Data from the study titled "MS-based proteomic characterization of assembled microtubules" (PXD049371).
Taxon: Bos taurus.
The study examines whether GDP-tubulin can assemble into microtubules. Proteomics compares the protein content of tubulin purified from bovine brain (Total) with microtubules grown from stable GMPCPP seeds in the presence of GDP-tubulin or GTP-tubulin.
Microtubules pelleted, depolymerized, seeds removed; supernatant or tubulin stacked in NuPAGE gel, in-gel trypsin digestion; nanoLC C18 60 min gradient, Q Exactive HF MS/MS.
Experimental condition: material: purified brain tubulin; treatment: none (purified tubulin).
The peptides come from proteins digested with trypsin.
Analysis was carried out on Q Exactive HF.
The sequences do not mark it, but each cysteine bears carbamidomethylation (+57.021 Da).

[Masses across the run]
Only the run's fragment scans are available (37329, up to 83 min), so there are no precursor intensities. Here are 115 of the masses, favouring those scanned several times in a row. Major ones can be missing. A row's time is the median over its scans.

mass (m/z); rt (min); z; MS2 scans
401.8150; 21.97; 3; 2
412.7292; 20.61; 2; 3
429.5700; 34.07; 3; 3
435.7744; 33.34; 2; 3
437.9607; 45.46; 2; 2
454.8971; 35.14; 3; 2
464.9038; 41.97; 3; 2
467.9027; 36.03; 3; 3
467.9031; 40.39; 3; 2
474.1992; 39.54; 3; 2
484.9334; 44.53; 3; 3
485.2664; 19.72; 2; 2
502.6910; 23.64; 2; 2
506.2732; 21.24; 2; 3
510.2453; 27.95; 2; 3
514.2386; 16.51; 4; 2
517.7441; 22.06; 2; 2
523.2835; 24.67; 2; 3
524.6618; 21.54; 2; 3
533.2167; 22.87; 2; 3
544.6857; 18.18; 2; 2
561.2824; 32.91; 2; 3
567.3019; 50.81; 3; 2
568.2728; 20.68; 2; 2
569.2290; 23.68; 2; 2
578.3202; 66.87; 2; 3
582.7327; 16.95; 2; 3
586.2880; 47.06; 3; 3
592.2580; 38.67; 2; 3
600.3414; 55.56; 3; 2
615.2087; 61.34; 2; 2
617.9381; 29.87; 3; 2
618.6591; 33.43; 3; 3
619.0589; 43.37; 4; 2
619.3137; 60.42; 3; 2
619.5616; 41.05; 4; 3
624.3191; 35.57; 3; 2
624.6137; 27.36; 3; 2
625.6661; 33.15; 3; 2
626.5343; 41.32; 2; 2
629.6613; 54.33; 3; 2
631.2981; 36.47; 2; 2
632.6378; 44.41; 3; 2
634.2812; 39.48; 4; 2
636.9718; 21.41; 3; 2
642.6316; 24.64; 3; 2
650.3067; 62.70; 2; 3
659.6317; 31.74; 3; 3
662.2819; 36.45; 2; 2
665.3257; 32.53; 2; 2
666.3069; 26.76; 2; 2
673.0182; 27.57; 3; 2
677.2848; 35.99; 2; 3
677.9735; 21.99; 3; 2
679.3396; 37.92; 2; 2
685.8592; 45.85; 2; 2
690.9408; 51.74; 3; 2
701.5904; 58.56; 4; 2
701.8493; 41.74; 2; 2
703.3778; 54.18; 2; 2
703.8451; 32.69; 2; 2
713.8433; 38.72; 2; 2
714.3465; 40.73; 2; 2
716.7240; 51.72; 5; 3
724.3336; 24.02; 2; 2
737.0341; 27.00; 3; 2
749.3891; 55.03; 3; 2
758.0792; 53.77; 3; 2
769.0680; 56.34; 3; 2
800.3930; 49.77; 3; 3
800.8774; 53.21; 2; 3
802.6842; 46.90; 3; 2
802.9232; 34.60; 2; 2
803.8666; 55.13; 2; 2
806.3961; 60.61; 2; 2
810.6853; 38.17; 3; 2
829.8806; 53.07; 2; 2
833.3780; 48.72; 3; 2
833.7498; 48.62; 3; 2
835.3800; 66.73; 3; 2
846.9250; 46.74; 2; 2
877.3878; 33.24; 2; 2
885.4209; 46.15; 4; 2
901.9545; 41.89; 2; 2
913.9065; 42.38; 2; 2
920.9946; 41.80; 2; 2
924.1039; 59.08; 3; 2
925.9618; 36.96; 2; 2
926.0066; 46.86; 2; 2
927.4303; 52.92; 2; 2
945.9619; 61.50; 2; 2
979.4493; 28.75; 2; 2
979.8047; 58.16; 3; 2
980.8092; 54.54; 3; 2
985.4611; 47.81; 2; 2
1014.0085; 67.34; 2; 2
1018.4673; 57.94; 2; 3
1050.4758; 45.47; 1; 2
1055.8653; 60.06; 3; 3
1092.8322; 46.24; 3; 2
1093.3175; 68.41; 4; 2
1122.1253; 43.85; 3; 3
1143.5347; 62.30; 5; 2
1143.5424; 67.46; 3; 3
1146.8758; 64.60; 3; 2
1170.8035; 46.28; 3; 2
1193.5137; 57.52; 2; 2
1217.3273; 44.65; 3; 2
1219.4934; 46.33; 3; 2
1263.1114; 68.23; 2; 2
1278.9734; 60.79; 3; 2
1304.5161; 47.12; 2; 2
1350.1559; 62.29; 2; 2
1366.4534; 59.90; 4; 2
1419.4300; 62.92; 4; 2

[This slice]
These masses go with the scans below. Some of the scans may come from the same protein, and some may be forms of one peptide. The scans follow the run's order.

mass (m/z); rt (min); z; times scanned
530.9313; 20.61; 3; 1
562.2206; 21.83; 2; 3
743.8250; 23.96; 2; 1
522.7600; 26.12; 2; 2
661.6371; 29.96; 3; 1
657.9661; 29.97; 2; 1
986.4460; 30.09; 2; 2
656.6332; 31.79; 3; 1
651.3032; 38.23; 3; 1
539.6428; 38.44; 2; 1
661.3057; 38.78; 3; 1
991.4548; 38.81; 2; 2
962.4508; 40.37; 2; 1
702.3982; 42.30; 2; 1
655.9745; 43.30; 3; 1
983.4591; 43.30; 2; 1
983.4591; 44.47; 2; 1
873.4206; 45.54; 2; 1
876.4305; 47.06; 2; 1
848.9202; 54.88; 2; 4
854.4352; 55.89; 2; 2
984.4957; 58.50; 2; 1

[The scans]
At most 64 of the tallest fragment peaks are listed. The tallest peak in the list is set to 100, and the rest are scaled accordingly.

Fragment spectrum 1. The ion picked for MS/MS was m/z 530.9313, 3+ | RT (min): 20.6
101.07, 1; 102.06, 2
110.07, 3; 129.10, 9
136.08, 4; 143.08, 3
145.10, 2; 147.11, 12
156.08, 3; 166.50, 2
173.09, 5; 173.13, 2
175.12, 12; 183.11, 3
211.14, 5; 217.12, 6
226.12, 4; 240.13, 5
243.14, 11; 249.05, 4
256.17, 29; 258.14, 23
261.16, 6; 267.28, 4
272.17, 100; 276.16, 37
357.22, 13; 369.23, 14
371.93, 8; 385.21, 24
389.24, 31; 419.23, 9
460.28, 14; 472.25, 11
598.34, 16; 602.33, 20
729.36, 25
Peptide matches: {"KEVDEQM[Oxidation]LNVQNK": 0.99}
Identified fragments:
mz,ion
258.14,b2
602.33,y5
357.22,b3
147.11,y1
472.25,b4
129.10,y1-H2O
261.16,y2
240.13,b2-H2O
102.06,immonium E
101.07,immonium Q

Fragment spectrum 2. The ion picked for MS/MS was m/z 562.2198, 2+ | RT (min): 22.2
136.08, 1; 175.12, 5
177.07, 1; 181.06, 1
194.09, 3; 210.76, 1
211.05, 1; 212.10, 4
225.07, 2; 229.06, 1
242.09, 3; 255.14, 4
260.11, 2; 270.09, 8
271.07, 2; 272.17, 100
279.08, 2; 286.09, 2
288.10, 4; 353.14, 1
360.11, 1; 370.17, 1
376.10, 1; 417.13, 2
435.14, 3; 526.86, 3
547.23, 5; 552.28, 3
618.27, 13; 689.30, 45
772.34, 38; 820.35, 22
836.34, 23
Peptide matches: {"[Acetyl]-NMM[Oxidation]AACDPR": 0.75, "something unlisted": 0.25}
Identified fragments:
mz,ion
272.17,y2
689.30,y6
772.34,y7-CH4SO
836.34,y7
618.27,y5
270.09,b2-H2O
175.12,y1
547.23,y4
255.14,y2-NH3
288.10,b2
435.14,b3
417.13,b3-H2O
260.11,a2
271.07,b2-NH3
279.08,internal MM[Oxidation]
370.17,y3-NH3

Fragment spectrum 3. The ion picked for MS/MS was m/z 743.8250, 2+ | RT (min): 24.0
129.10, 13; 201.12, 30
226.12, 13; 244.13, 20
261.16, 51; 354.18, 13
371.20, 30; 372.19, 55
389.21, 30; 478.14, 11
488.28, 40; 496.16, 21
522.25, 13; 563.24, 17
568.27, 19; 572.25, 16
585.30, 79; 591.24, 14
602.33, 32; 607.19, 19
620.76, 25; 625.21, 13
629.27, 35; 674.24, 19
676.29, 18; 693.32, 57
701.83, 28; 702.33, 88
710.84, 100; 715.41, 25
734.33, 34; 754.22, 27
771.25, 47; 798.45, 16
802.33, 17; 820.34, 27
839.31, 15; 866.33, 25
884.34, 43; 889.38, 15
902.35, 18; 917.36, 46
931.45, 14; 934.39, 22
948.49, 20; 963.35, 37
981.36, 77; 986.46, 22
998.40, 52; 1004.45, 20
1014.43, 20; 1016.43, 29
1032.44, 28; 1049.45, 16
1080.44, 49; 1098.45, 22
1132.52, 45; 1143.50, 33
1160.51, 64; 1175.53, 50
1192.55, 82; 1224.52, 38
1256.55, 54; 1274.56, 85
Peptide matches: {"EVDEQM[Oxidation]LNVQNK and an aluminium ion in place of three protons (+23.958 Da), position not fixed by the fragments": 0.90}
Identified fragments:
mz,ion
585.30,y5-NH3
981.36,b8-H2O
372.19,y3-NH3
261.16,y2
1080.44,b9-H2O
488.28,y4
1143.50,y9
602.33,y5
201.12,a2
371.20,y3-H2O
389.21,y3
754.22,b6-H2O
620.76,y10-H2O++
715.41,y6
1098.45,b9
496.16,internal VDE[Cation:Al]Q
244.13,y2-NH3
607.19,b5-H2O
563.24,y9-H2O++
798.45,y7-CH4SO
572.25,y9++
625.21,b5
129.10,y1-H2O

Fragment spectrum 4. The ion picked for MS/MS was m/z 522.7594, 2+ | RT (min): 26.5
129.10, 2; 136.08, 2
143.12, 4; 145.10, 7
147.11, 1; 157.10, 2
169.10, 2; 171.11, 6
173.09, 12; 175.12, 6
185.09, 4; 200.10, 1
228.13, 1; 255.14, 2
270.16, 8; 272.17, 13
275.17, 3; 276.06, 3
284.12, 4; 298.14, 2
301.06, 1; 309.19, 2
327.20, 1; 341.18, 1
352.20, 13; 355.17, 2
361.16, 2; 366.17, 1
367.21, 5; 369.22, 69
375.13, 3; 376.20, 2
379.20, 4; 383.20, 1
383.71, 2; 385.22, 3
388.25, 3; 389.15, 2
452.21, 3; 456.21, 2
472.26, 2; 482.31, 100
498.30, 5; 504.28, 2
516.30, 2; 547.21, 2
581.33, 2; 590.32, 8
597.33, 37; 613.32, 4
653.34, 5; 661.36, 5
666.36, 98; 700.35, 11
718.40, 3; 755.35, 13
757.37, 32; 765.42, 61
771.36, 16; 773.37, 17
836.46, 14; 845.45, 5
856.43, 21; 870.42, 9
Peptide matches: not identified

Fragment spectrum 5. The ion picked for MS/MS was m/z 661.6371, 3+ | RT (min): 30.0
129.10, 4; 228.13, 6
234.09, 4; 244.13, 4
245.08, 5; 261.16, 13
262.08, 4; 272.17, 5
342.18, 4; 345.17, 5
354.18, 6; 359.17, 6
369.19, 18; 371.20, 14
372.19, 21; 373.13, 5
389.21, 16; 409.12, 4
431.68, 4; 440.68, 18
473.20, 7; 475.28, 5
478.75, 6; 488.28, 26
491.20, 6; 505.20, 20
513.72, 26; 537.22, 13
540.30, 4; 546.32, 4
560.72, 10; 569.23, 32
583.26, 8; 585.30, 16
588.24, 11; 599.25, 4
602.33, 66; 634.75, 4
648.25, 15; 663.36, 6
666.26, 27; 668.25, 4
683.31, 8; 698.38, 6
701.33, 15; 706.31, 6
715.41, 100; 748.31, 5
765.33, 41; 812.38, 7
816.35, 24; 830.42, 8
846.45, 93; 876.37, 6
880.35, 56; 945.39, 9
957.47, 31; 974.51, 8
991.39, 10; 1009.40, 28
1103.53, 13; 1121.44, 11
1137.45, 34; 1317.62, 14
Peptide matches: {"[Carbamyl]-MSM[Oxidation]KEVDEQMLNVQNK": 0.45, "[Carbamyl]-M[Oxidation]SMKEVDEQMLNVQNK": 0.15, "something unlisted": 0.40}
Localization is not certain.
Identified fragments for the leading candidate:
mz,ion
715.41,y6
846.45,y7
602.33,y5
880.35,b7
765.33,b6
1137.45,b9
569.23,b9++
957.47,y8-NH3
1009.40,b8
666.26,b5
488.28,y4
816.35,b7-CH4SO
372.19,y3-NH3
505.20,b8++
440.68,b7++
389.21,y3
585.30,y5-NH3
701.33,b6-CH4SO
648.25,b5-H2O
371.20,y3-H2O
261.16,y2
560.72,b9-NH3++
991.39,b8-H2O
974.51,y8
228.13,internal LN
359.17,internal MLN
698.38,y6-NH3
373.13,internal DEQ
245.08,internal DE
748.31,b12++
342.18,internal NVQ
409.12,b3
431.68,b7-H2O++
129.10,y1-H2O
262.08,b2
234.09,a2
634.75,b10++
244.13,y2-NH3

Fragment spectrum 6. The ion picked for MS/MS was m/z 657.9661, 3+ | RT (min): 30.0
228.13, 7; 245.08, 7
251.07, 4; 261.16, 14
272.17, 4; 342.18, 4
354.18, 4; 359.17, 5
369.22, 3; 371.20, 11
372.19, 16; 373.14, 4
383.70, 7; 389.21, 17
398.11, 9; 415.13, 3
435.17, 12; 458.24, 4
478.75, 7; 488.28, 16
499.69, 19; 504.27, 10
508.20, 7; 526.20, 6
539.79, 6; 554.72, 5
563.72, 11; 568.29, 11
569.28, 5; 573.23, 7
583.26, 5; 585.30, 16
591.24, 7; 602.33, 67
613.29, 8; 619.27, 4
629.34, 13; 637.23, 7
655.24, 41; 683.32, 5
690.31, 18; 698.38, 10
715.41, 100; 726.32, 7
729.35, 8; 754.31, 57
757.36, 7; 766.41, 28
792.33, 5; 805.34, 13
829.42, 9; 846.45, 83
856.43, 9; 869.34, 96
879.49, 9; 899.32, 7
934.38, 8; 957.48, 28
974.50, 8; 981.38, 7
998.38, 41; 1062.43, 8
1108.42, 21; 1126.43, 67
Relative to scan 3, this peptide measures about 485.24 Da heavier. Recurring here: that scan's y2, y3, y4, y5 and y6.
Peptide matches: {"M[Dioxidation]SM[Oxidation]KEVDEQMLNVQNK": 0.90}
Identified fragments:
mz,ion
715.41,y6
869.34,b7
846.45,y7
1126.43,b9
602.33,y5
754.31,b6
655.24,b5
998.38,b8
957.48,y8-NH3
1108.42,b9-H2O
499.69,b8++
690.31,b6-CH4SO
389.21,y3
372.19,y3-NH3
488.28,y4
585.30,y5-NH3
261.16,y2
805.34,b7-CH4SO
435.17,b7++
371.20,y3-H2O
563.72,b9++
698.38,y6-NH3
398.11,b3
829.42,y7-NH3
1062.43,b9-CH4SO
934.38,b8-CH4SO
974.50,y8
726.32,a6
591.24,b5-CH4SO
245.08,internal DE
228.13,internal LN
637.23,b5-H2O
526.20,b4
554.72,b9-H2O++
359.17,internal MLN
373.14,internal DEQ
342.18,internal NVQ
458.24,internal MLNV
251.07,b2

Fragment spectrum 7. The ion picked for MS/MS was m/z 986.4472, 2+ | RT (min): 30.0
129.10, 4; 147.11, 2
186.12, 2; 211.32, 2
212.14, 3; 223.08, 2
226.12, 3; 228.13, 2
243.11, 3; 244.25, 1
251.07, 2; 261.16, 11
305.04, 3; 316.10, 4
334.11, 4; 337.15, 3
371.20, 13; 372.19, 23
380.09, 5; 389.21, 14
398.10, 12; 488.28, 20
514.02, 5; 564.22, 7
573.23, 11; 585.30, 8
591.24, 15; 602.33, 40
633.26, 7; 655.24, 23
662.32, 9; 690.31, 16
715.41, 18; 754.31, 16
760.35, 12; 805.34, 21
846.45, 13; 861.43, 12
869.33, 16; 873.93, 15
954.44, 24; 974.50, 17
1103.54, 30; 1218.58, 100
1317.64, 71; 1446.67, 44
The same neutral mass as scan 6, at another charge and at about the same time. Recurring here: scan 6's b7, y2, y3, y4, y5, y6, y7 and y8.
Peptide matches: {"M[Dioxidation]SM[Oxidation]KEVDEQMLNVQNK": 0.85, "something unlisted": 0.15}
Identified fragments:
mz,ion
1218.58,y10
1317.64,y11
1446.67,y12
602.33,y5
1103.54,y9
954.44,p-CH4SO++
655.24,b5
372.19,y3-NH3
805.34,b7-CH4SO
488.28,y4
715.41,y6
974.50,y8
754.31,b6
690.31,b6-CH4SO
869.33,b7
591.24,b5-CH4SO
389.21,y3
846.45,y7
371.20,y3-H2O
398.10,b3
261.16,y2
585.30,y5-NH3
380.09,b3-H2O
129.10,y1-H2O
243.11,internal QN
228.13,internal LN
251.07,b2
147.11,y1
223.08,a2

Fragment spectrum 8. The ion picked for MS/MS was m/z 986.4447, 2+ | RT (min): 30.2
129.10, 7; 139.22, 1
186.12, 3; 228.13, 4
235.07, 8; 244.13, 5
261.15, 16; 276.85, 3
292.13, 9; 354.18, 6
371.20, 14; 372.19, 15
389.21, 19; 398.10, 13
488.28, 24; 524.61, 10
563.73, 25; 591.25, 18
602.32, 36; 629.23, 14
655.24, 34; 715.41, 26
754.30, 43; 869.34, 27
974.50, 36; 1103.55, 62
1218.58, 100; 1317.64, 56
The same neutral mass as scan 6, at another charge and at about the same time. A modification may sit on another residue here, which would move the fragments between the two sites. Shared peaks include that scan's b7, b9++, y2, y3, y4, y5, y6 and y8.
Peptide matches: {"M[Oxidation]SM[Dioxidation]KEVDEQMLNVQNK": 0.90}
Identified fragments:
mz,ion
1218.58,y10
1103.55,y9
1317.64,y11
754.30,b6
602.32,y5
974.50,y8
655.24,b5
869.34,b7
715.41,y6
563.73,b9++
488.28,y4
389.21,y3
261.15,y2
372.19,y3-NH3
371.20,y3-H2O
398.10,b3
292.13,internal M[Dioxidation]K
235.07,b2
129.10,y1-H2O
244.13,y2-NH3
228.13,internal LN

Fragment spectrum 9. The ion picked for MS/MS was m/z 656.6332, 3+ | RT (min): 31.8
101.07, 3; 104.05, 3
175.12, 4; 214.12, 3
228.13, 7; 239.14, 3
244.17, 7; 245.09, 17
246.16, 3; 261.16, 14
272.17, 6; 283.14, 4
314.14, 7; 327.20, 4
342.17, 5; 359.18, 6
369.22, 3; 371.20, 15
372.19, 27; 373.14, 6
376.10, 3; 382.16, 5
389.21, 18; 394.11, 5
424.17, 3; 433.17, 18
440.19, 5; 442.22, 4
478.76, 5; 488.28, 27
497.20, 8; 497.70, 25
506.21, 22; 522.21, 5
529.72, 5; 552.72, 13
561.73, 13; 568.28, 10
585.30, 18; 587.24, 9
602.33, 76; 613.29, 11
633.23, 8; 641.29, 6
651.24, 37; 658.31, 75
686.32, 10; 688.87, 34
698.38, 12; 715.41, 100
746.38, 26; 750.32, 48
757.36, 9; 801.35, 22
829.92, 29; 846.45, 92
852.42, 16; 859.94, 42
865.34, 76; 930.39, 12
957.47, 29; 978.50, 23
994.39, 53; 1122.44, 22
Peptide matches: {"[Formyl]-MSM[Oxidation]KEVDEQMLNVQNK": 0.35, "MS[Formyl]M[Oxidation]KEVDEQMLNVQNK": 0.30, "[Formyl]-M[Oxidation]SMKEVDEQMLNVQNK": 0.15, "something unlisted": 0.20}
Localization is not certain.
Identified fragments for the leading candidate:
mz,ion
715.41,y6
846.45,y7
602.33,y5
865.34,b7
994.39,b8
750.32,b6
651.24,b5
488.28,y4
372.19,y3-NH3
497.70,b8++
1122.44,b9
801.35,b7-CH4SO
433.17,b7++
585.30,y5-NH3
389.21,y3
852.42,y14-H2O++
371.20,y3-H2O
261.16,y2
552.72,b9-H2O++
561.73,b9++
698.38,y6-NH3
930.39,b8-CH4SO
686.32,b6-CH4SO
587.24,b5-CH4SO
633.23,b5-H2O
228.13,internal LN
373.14,internal DEQ
359.18,internal MLN
342.17,internal NVQ
394.11,b3
522.21,b4
327.20,internal LNV
101.07,immonium Q
424.17,b7-H2O++
376.10,b3-H2O
214.12,internal NV
104.05,immonium M

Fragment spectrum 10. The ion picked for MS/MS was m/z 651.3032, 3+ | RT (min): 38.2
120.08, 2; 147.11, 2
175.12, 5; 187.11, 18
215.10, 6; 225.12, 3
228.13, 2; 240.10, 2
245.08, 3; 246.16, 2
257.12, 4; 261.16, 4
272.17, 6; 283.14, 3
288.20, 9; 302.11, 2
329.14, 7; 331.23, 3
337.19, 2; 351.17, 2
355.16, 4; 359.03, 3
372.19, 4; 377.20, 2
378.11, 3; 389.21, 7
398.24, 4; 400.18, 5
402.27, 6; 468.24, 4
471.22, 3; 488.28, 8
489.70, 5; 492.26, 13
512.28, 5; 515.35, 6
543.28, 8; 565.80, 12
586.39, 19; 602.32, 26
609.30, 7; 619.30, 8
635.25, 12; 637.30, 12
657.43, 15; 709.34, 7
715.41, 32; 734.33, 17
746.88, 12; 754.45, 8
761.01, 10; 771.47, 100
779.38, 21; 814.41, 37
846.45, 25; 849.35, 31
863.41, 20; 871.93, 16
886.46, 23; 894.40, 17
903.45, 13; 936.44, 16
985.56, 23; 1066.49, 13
Relative to scan 8, this peptide measures about 19.99 Da lighter. Shared peaks include scan 8's y2, y3, y4, y5 and y6. Shifted by that mass: scan 8's b3 to 378.11, b5 to 635.25, b6 to 734.33, b7 to 849.35.
Peptide matches: {"[Formyl]-MSMKEVDEQMLNVQNK": 0.65, "MS[Formyl]MKEVDEQMLNVQNK": 0.20, "something unlisted": 0.15}
Localization is not certain.
Identified fragments for the leading candidate:
mz,ion
715.41,y6
849.35,b7
602.32,y5
846.45,y7
779.38,y13-NH3++
734.33,b6
635.25,b5
543.28,y9-H2O++
488.28,y4
389.21,y3
489.70,b8++
261.16,y2
372.19,y3-NH3
378.11,b3
147.11,y1

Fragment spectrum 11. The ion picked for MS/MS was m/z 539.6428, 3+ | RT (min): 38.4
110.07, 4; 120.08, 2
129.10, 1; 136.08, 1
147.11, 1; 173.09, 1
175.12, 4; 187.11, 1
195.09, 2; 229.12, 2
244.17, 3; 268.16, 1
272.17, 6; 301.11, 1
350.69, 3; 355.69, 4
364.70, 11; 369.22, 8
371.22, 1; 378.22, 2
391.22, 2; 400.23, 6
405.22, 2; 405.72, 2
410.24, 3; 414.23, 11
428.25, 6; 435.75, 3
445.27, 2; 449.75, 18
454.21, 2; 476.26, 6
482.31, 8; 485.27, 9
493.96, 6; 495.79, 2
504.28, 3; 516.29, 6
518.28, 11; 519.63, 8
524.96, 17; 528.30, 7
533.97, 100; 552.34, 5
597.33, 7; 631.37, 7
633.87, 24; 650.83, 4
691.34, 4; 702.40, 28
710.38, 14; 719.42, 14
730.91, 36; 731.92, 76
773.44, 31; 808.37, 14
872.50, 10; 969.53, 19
Peptide matches: {"HGRYLTVAAIFRGR": 0.99}
Identified fragments:
mz,ion
533.97,p-NH3+++
731.92,y13-NH3++
773.44,y7-NH3
702.40,y6-NH3
633.87,y11++
969.53,b9
449.75,b8++
719.42,y6
710.38,b6-H2O
518.28,y4-NH3
364.70,b6++
414.23,b7++
872.50,y8-NH3
485.27,b9++
631.37,y5-NH3
493.96,y13+++
476.26,b9-H2O++
552.34,y10++
110.07,immonium H
175.12,y1
355.69,b6-H2O++
495.79,y9++
405.72,b7-NH3++
405.22,b7-H2O++
445.27,y8++
120.08,immonium F
195.09,b2
136.08,immonium Y
371.22,y3-NH3
268.16,y4++

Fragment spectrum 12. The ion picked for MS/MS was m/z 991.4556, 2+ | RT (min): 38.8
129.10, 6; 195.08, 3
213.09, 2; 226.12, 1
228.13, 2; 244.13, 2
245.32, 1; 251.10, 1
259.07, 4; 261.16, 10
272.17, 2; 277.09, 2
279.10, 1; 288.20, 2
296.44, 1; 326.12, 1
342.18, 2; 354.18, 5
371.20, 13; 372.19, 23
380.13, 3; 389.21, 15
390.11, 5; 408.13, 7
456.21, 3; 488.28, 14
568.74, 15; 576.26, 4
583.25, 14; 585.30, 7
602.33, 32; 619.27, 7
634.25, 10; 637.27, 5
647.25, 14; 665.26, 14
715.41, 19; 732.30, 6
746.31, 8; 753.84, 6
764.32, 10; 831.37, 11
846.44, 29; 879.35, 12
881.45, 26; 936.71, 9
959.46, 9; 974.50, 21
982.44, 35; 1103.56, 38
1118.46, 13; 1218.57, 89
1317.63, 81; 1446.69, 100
Relative to scan 7, this peptide measures about 10.02 Da heavier. The peaks in common include scan 7's y5, y6, y7, y8, y9, y10, y11 and y12. Shifted by that mass: scan 7's b3 to 408.13, b5 to 665.26, b6 to 764.32, b7 to 879.35.
Peptide matches: {"[Acetyl]-M[Oxidation]SMKEVDEQMLNVQNK": 0.85, "something unlisted": 0.15}
Identified fragments:
mz,ion
1446.69,y12
1218.57,y10
1317.63,y11
1103.56,y9
982.44,p-H2O++
602.33,y5
846.44,y7
372.19,y3-NH3
974.50,y8
715.41,y6
568.74,b9++
389.21,y3
665.26,b5
488.28,y4
647.25,b5-H2O
1118.46,b9-H2O
371.20,y3-H2O
879.35,b7
261.16,y2
634.25,b10++
764.32,b6
959.46,p-CH4SO++
746.31,b6-H2O
408.13,b3
585.30,y5-NH3
129.10,y1-H2O
390.11,b3-H2O
637.27,a5
259.07,b2-H2O
380.13,a3
277.09,b2
244.13,y2-NH3
342.18,internal NVQ
228.13,internal LN
213.09,b2-CH4SO

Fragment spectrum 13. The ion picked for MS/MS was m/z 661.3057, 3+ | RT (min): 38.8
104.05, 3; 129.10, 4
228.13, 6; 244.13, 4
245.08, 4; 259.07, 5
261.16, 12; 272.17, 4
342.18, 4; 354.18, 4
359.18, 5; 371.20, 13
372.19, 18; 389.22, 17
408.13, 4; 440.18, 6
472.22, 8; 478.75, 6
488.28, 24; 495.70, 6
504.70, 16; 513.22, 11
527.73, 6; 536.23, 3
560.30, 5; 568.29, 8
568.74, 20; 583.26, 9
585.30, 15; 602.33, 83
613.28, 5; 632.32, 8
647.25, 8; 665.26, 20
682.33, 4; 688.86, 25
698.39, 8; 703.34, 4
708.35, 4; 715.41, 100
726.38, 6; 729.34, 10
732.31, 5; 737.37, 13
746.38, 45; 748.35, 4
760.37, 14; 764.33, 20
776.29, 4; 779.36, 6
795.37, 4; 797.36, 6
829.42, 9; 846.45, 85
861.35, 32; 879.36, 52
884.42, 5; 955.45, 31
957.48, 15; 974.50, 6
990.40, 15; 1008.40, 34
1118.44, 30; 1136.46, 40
Same neutral mass as scan 12, in a different charge state and at about the same time. The peaks in common include scan 12's b9++, y2, y3, y4, y5, y6, y7 and y8.
Peptide matches: {"[Acetyl]-M[Oxidation]SMKEVDEQMLNVQNK": 0.65, "[Acetyl]-MSM[Oxidation]KEVDEQMLNVQNK": 0.10, "something unlisted": 0.25}
Localization is not certain.
Identified fragments for the leading candidate:
mz,ion
715.41,y6
846.45,y7
602.33,y5
879.36,b7
1136.46,b9
1008.40,b8
861.35,b7-H2O
1118.44,b9-H2O
488.28,y4
568.74,b9++
665.26,b5
764.33,b6
372.19,y3-NH3
389.22,y3
504.70,b8++
585.30,y5-NH3
990.40,b8-H2O
957.48,y8-NH3
371.20,y3-H2O
261.16,y2
829.42,y7-NH3
698.39,y6-NH3
647.25,b5-H2O
228.13,internal LN
440.18,b7++
495.70,b8-H2O++
797.36,b13++
974.50,y8
259.07,b2-H2O
359.18,internal MLN
408.13,b3
244.13,y2-NH3
342.18,internal NVQ
245.08,internal DE
129.10,y1-H2O
104.05,immonium M
536.23,b4

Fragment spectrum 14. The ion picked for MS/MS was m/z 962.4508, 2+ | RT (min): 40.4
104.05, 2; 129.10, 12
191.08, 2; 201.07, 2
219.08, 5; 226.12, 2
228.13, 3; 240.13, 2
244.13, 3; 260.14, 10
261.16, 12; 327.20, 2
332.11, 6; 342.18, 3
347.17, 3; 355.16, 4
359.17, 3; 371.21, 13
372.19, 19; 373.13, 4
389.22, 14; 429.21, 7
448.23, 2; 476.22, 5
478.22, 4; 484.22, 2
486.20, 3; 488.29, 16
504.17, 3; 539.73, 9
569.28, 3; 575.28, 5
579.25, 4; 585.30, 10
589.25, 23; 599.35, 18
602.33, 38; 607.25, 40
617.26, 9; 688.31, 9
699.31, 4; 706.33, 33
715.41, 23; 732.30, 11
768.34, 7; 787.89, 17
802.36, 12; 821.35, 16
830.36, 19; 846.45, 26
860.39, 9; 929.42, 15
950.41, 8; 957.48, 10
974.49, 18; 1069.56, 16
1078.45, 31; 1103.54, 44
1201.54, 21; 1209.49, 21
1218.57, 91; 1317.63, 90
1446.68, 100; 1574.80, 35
Relative to scan 8, this peptide measures about 47.99 Da lighter. Recurring here: scan 8's y3, y4, y5, y6, y8, y9, y10 and y11. Shifted by that mass, divided by the ion's charge: scan 8's b5 to 607.25, b6 to 706.33, b7 to 821.35, b9++ to 539.73.
Peptide matches: {"MSMKEVDEQMLNVQNK": 0.99}
Identified fragments:
mz,ion
1446.68,y12
1218.57,y10
1317.63,y11
1103.54,y9
607.25,b5
602.33,y5
1574.80,y13
706.33,b6
1078.45,b9
846.45,y7
715.41,y6
589.25,b5-H2O
1201.54,y10-NH3
1209.49,b10
372.19,y3-NH3
974.49,y8
787.89,y13++
821.35,b7
488.29,y4
389.22,y3
371.21,y3-H2O
129.10,y1-H2O
261.16,y2
585.30,y5-NH3
957.48,y8-NH3
260.14,internal MK
539.73,b9++
688.31,b6-H2O
950.41,b8
768.34,b13++
332.11,b3-H2O
476.22,internal SMKE
219.08,b2
478.22,b4
373.13,internal DEQ
228.13,internal LN
504.17,internal DEQM
244.13,y2-NH3
342.18,internal NVQ
359.17,internal MLN
347.17,internal SMK
104.05,immonium M
191.08,a2
327.20,internal LNV
201.07,b2-H2O

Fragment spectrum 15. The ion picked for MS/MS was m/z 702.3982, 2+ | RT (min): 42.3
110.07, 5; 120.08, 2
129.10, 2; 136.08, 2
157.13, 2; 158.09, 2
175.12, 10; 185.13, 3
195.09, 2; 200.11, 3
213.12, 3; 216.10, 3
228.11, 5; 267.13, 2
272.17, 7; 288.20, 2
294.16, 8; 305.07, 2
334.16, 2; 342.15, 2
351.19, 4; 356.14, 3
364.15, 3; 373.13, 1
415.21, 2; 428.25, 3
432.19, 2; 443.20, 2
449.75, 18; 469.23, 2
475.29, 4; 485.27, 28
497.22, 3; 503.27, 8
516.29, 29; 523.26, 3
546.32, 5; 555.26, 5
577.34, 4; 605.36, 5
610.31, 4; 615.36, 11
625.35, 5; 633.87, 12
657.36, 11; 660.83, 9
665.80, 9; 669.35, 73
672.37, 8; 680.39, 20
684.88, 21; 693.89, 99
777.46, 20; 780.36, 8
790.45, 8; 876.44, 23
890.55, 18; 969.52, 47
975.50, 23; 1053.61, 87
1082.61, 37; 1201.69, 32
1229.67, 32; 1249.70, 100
Relative to scan 11, this peptide measures about 213.12 Da lighter. Shared peaks include that scan's b2, b8++, b9, b9++ and y1.
Peptide matches: {"HGRYLTVAAIFR": 0.99}
Identified fragments:
mz,ion
1249.70,y11-NH3
693.89,p-NH3++
1053.61,y9
969.52,b9
1082.61,b10
1201.69,a11
1229.67,b11
485.27,b9++
777.46,y7
449.75,b8++
890.55,y8
633.87,y11++
175.12,y1
605.36,y10++
110.07,immonium H
625.35,y11-NH3++
351.19,b3
610.31,b5-NH3
577.34,y5
185.13,internal AI
497.22,b4-NH3
120.08,immonium F
195.09,b2
334.16,b3-NH3
136.08,immonium Y
158.09,y1-NH3
157.13,internal AI-CO

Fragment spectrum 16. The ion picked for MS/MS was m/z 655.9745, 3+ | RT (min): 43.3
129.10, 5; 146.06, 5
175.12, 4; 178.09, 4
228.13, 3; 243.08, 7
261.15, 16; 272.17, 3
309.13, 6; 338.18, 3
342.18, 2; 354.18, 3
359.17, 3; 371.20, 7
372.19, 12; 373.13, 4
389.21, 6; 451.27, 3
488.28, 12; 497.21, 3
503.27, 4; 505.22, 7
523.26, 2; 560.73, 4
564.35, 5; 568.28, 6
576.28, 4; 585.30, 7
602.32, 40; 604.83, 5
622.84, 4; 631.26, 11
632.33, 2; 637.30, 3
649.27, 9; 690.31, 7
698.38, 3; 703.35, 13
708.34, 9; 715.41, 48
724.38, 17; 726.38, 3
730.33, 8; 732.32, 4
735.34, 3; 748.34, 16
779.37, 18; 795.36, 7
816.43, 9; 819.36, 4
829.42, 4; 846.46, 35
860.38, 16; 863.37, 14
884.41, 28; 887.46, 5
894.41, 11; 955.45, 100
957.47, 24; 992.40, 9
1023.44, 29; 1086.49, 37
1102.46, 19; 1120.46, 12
Against scan 8, the neutral mass is about 5.97 Da lighter. Recurring here: that scan's y3, y4, y5 and y6. Moved by the same mass, divided by the ion's charge: that scan's b5 to 649.27, b6 to 748.34, b7 to 863.37, b9++ to 560.73.
Peptide matches: {"[Delta:H(2)C(2)]-M[Oxidation]SMKEVDEQMLNVQNK": 0.65, "[Delta:H(2)C(2)]-MSM[Oxidation]KEVDEQMLNVQNK": 0.15, "something unlisted": 0.20}
Localization is not certain.
Identified fragments for the leading candidate:
mz,ion
715.41,y6
602.32,y5
846.46,y7
957.47,y8-NH3
1102.46,b9-H2O
779.37,y13-NH3++
748.34,b6
863.37,b7
488.28,y4
372.19,y3-NH3
1120.46,b9
631.26,b5-H2O
992.40,b8
649.27,b5
730.33,b6-H2O
243.08,b2-H2O
371.20,y3-H2O
585.30,y5-NH3
389.21,y3
146.06,a1
129.10,y1-H2O
829.42,y7-NH3
373.13,internal DEQ
560.73,b9++
359.17,internal MLN
698.38,y6-NH3
228.13,internal LN
342.18,internal NVQ

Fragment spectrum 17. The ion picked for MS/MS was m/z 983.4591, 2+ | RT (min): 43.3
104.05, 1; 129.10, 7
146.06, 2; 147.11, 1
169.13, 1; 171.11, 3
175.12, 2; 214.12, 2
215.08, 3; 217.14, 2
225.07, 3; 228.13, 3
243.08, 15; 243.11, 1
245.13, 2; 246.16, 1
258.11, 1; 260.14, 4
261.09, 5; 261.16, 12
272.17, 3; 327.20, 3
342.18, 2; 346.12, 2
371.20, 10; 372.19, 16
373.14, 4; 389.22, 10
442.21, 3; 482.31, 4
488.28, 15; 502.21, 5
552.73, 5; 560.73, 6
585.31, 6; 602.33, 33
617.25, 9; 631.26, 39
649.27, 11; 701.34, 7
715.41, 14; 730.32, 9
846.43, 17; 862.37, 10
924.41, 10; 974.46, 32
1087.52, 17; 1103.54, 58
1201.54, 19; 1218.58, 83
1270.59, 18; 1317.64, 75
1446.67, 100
Relative to scan 8, this peptide measures about 5.97 Da lighter. Recurring here: scan 8's y2, y3, y4, y5, y6, y9, y10 and y11. Moved by the same mass, divided by the ion's charge: that scan's b5 to 649.27, b9++ to 560.73.
Peptide matches: {"[Delta:H(2)C(2)]-M[Oxidation]SMKEVDEQMLNVQNK": 0.90}
Identified fragments:
mz,ion
1446.67,y12
1218.58,y10
1317.64,y11
1103.54,y9
631.26,b5-H2O
602.33,y5
974.46,p-H2O++
1201.54,y10-NH3
846.43,y7
372.19,y3-NH3
243.08,b2-H2O
488.28,y4
715.41,y6
261.16,y2
649.27,b5
371.20,y3-H2O
389.22,y3
730.32,b6-H2O
617.25,b10-H2O++
129.10,y1-H2O
560.73,b9++
585.31,y5-NH3
502.21,b4-H2O
261.09,b2
260.14,internal MK
373.14,internal DEQ
327.20,internal LNV
228.13,internal LN
342.18,internal NVQ
217.14,internal ML-CO
214.12,internal NV
146.06,a1
245.13,internal ML
147.11,y1
258.11,internal EQ
243.11,internal QN
104.05,immonium M

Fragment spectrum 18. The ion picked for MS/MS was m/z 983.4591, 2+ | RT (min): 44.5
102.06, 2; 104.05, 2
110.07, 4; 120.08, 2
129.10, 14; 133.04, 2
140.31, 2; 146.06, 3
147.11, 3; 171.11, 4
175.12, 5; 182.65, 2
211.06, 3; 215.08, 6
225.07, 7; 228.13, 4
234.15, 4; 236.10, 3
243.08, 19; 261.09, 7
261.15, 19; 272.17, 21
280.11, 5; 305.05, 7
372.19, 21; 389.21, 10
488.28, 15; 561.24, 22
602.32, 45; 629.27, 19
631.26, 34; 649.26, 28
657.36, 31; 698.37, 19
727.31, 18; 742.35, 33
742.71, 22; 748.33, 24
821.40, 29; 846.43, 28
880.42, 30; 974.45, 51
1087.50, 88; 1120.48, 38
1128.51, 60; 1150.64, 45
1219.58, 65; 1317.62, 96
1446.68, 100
The same precursor as scan 17. Shared peaks include scan 17's y1, y2, y3, y4, y5, y7, y11 and y12.
Peptide matches: {"[Delta:H(2)C(2)]-M[Oxidation]SMKEVDEQMLNVQNK": 0.85, "something unlisted": 0.15}
Identified fragments:
mz,ion
1446.68,y12
1317.62,y11
974.45,p-H2O++
602.32,y5
1120.48,b9
631.26,b5-H2O
846.43,y7
649.26,b5
748.33,b6
372.19,y3-NH3
261.15,y2
698.37,y6-NH3
243.08,b2-H2O
488.28,y4
129.10,y1-H2O
389.21,y3
261.09,b2
228.13,internal LN
146.06,a1
147.11,y1
102.06,immonium E
104.05,immonium M

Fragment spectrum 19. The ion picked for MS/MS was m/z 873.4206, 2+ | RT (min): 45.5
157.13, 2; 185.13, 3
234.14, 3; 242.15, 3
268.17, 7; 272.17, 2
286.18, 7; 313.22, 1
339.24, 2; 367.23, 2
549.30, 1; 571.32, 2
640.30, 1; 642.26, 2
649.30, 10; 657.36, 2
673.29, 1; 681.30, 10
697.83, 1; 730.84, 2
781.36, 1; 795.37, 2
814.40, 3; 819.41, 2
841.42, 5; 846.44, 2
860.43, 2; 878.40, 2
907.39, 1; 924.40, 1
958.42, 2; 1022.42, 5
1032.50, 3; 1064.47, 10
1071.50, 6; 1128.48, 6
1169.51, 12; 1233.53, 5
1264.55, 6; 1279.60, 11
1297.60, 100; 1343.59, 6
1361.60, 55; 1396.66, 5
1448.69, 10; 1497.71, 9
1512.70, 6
Peptide matches: {"ALTVPELTQQM[Oxidation]FDSK with a sodium ion in place of a proton (+21.982 Da) (unlocalised)": 0.40, "something unlisted": 0.60}
Identified fragments:
mz,ion
1297.60,y11-CH4SO
1361.60,y11
681.30,y11++
649.30,y11-CH4SO++
1497.71,y13-CH4SO
268.17,b3-H2O
286.18,b3
1264.55,y10
1343.59,y11-H2O
1512.70,b13
1396.66,y12-CH4SO
234.14,y2
185.13,b2
367.23,b4-H2O
730.84,y12++
157.13,a2
781.36,y13++

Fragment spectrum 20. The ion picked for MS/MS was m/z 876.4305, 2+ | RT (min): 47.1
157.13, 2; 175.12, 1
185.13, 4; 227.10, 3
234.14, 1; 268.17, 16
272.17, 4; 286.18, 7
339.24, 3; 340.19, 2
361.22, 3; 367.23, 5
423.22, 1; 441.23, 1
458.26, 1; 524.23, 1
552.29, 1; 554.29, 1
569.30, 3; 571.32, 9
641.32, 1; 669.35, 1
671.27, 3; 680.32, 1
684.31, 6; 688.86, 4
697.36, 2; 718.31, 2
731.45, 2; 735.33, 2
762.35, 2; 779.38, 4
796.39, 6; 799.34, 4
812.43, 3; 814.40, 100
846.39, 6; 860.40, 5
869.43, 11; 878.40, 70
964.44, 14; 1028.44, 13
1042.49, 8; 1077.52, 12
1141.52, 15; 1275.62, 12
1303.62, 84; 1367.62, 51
Peptide matches: {"ALTVPELTQQM[Oxidation]FDSK[Formyl]": 0.35, "ALTVPELTQQM[Oxidation]FDS[Formyl]K": 0.25, "something unlisted": 0.40}
Localization is not certain.
Identified fragments for the leading candidate:
mz,ion
1303.62,y11-CH4SO
1367.62,y11
268.17,b3-H2O
1141.52,y9
964.44,y8-CH4SO
1028.44,y8
1077.52,y9-CH4SO
286.18,b3
684.31,y11++
367.23,b4-H2O
799.34,y6
185.13,b2
569.30,internal PELTQ
671.27,y5
735.33,y6-CH4SO
340.19,internal PEL
157.13,a2
524.23,y4

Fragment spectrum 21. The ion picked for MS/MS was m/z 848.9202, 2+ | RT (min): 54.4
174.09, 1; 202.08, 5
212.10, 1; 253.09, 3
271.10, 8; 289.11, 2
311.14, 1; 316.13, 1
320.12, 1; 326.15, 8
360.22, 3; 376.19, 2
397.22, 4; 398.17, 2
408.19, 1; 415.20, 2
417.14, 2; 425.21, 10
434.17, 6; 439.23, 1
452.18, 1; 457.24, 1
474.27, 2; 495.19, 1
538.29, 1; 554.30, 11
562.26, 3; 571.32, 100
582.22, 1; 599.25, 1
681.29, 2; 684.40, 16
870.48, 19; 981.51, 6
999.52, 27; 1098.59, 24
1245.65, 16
Peptide matches: {"NSSYFVEWIPNNVK": 0.99}
Identified fragments:
mz,ion
571.32,y5
999.52,y8
1098.59,y9
870.48,y7
684.40,y6
1245.65,y10
554.30,y5-NH3
425.21,internal PNNV
271.10,b3-H2O
326.15,internal PNN
434.17,b4-H2O
981.51,y8-H2O
202.08,b2
562.26,internal FVEW
360.22,y3
474.27,y4
415.20,internal VEW
376.19,internal FVE
398.17,internal SYF
289.11,b3
311.14,internal YF
582.22,b5-NH3
452.18,b4
599.25,b5
316.13,internal EW
457.24,y4-NH3
439.23,internal IPNN
212.10,internal PN
174.09,a2

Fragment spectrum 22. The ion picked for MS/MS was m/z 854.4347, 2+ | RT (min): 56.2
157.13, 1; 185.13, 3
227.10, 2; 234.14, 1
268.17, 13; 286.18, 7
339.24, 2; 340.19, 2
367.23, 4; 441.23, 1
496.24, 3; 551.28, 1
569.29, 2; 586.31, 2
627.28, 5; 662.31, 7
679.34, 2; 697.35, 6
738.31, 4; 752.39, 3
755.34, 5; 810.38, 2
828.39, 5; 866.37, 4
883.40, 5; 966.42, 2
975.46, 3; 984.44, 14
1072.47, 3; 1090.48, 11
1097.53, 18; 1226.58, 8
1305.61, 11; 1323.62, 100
Peptide matches: {"ALTVPELTQQMFDSK": 0.99}
Identified fragments:
mz,ion
1323.62,y11
1097.53,y9
984.44,y8
268.17,b3-H2O
1305.61,y11-H2O
1226.58,y10
662.31,y11++
286.18,b3
697.35,internal PELTQQ
627.28,y5
883.40,y7
755.34,y6
866.37,y7-NH3
367.23,b4-H2O
738.31,y6-NH3
185.13,b2
496.24,y4
227.10,internal PE
340.19,internal PEL
569.29,internal PELTQ
441.23,internal PELT
234.14,y2
157.13,a2

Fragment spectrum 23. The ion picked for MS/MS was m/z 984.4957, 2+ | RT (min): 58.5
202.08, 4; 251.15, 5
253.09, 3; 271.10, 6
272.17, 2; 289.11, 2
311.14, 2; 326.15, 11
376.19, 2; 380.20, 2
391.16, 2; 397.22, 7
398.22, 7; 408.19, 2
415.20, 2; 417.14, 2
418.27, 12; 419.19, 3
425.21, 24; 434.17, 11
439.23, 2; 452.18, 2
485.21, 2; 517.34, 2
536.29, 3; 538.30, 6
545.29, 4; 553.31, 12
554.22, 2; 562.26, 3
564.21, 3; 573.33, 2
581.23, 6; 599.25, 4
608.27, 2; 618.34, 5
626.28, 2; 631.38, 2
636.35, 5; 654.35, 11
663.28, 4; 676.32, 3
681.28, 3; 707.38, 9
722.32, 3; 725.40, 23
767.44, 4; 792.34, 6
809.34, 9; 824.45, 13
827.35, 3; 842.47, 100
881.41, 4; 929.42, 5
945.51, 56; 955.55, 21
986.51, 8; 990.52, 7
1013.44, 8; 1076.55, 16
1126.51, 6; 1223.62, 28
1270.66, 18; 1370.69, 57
Relative to scan 21, this peptide measures about 271.15 Da heavier. The peaks in common include scan 21's b2, b3, b4 and b5. Moved by the same mass: scan 21's y3 to 631.38 (y6 here), y5 to 842.47 (y8 here), y6 to 955.55 (y9 here).
Peptide matches: {"NSSYFVEWIPNNVKTAV": 0.99}
Identified fragments:
mz,ion
842.47,y8
425.21,internal PNNV
955.55,y9
553.31,internal PNNVK
418.27,y4
654.35,internal PNNVKT
326.15,internal PNN
434.17,b4-H2O
809.34,b7-H2O
1013.44,b8
397.22,internal WIP
271.10,b3-H2O
1126.51,b9
581.23,b5-H2O
202.08,b2
599.25,b5
681.28,b6-NH3
562.26,internal FVEW
452.18,b4
439.23,internal IPNN
376.19,internal FVE
631.38,y6
485.21,internal SSYF
415.20,internal VEW
289.11,b3
517.34,y5

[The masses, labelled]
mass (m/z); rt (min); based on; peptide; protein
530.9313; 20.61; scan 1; KEVDEQM[Oxidation]LNVQNK; TUBB2B (or a close relative)
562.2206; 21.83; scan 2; [Acetyl]-NMM[Oxidation]AACDPR (uncertain); TUBB2B (or a close relative), if the peptide is right
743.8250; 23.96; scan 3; EVDEQM[Oxidation]LNVQNK with an aluminium ion in place of three protons (+23.958 Da) (unlocalised); TUBB2B (or a close relative)
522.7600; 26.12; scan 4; unknown; -
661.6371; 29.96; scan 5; [Carbamyl]-MSM[Oxidation]KEVDEQMLNVQNK (only a guess); TUBB2B (or a close relative), if the peptide is right
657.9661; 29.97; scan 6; M[Dioxidation]SM[Oxidation]KEVDEQMLNVQNK; TUBB2B (or a close relative)
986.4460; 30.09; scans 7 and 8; M[Oxidation]SM[Dioxidation]KEVDEQMLNVQNK; TUBB2B (or a close relative)
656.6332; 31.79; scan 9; [Formyl]-MSM[Oxidation]KEVDEQMLNVQNK (site uncertain); TUBB2B (or a close relative)
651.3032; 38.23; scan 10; [Formyl]-MSMKEVDEQMLNVQNK (site uncertain); TUBB2B (or a close relative)
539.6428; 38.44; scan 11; HGRYLTVAAIFRGR; TUBB2B
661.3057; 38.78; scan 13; [Acetyl]-M[Oxidation]SMKEVDEQMLNVQNK (uncertain); TUBB2B (or a close relative), if the peptide is right
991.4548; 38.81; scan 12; [Acetyl]-M[Oxidation]SMKEVDEQMLNVQNK; TUBB2B (or a close relative)
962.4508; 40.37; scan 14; MSMKEVDEQMLNVQNK; TUBB2B (or a close relative)
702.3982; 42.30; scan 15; HGRYLTVAAIFR; TUBB2B
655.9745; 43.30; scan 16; [Delta:H(2)C(2)]-M[Oxidation]SMKEVDEQMLNVQNK (uncertain); TUBB2B (or a close relative), if the peptide is right
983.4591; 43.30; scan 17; [Delta:H(2)C(2)]-M[Oxidation]SMKEVDEQMLNVQNK; TUBB2B (or a close relative)
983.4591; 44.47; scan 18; [Delta:H(2)C(2)]-M[Oxidation]SMKEVDEQMLNVQNK; TUBB2B (or a close relative)
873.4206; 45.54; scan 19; ALTVPELTQQM[Oxidation]FDSK with a sodium ion in place of a proton (+21.982 Da); the site is not settled (only a guess); TUBB2B, if the peptide is right
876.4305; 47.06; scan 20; ALTVPELTQQM[Oxidation]FDSK[Formyl] (only a guess); TUBB2B, if the peptide is right
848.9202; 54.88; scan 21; NSSYFVEWIPNNVK; TUBB2B (or a close relative)
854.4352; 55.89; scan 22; ALTVPELTQQMFDSK; TUBB2B
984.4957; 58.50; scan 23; NSSYFVEWIPNNVKTAV; TUBB2B (or a close relative)

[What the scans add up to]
- Scans 1, 3, 6, 7, 8, 9, 10, 11, 12, 14, 15, 17, 18, 21, 22 and 23: 8 peptides of Tubulin beta-2B chain (TUBB2B, Q6B856). These scans cover residues 283-297 and 307-353 of its 445 residues. 5 of the peptides could also come from a close relative. Scans 2, 5, 13, 16, 19 and 20 may belong here too.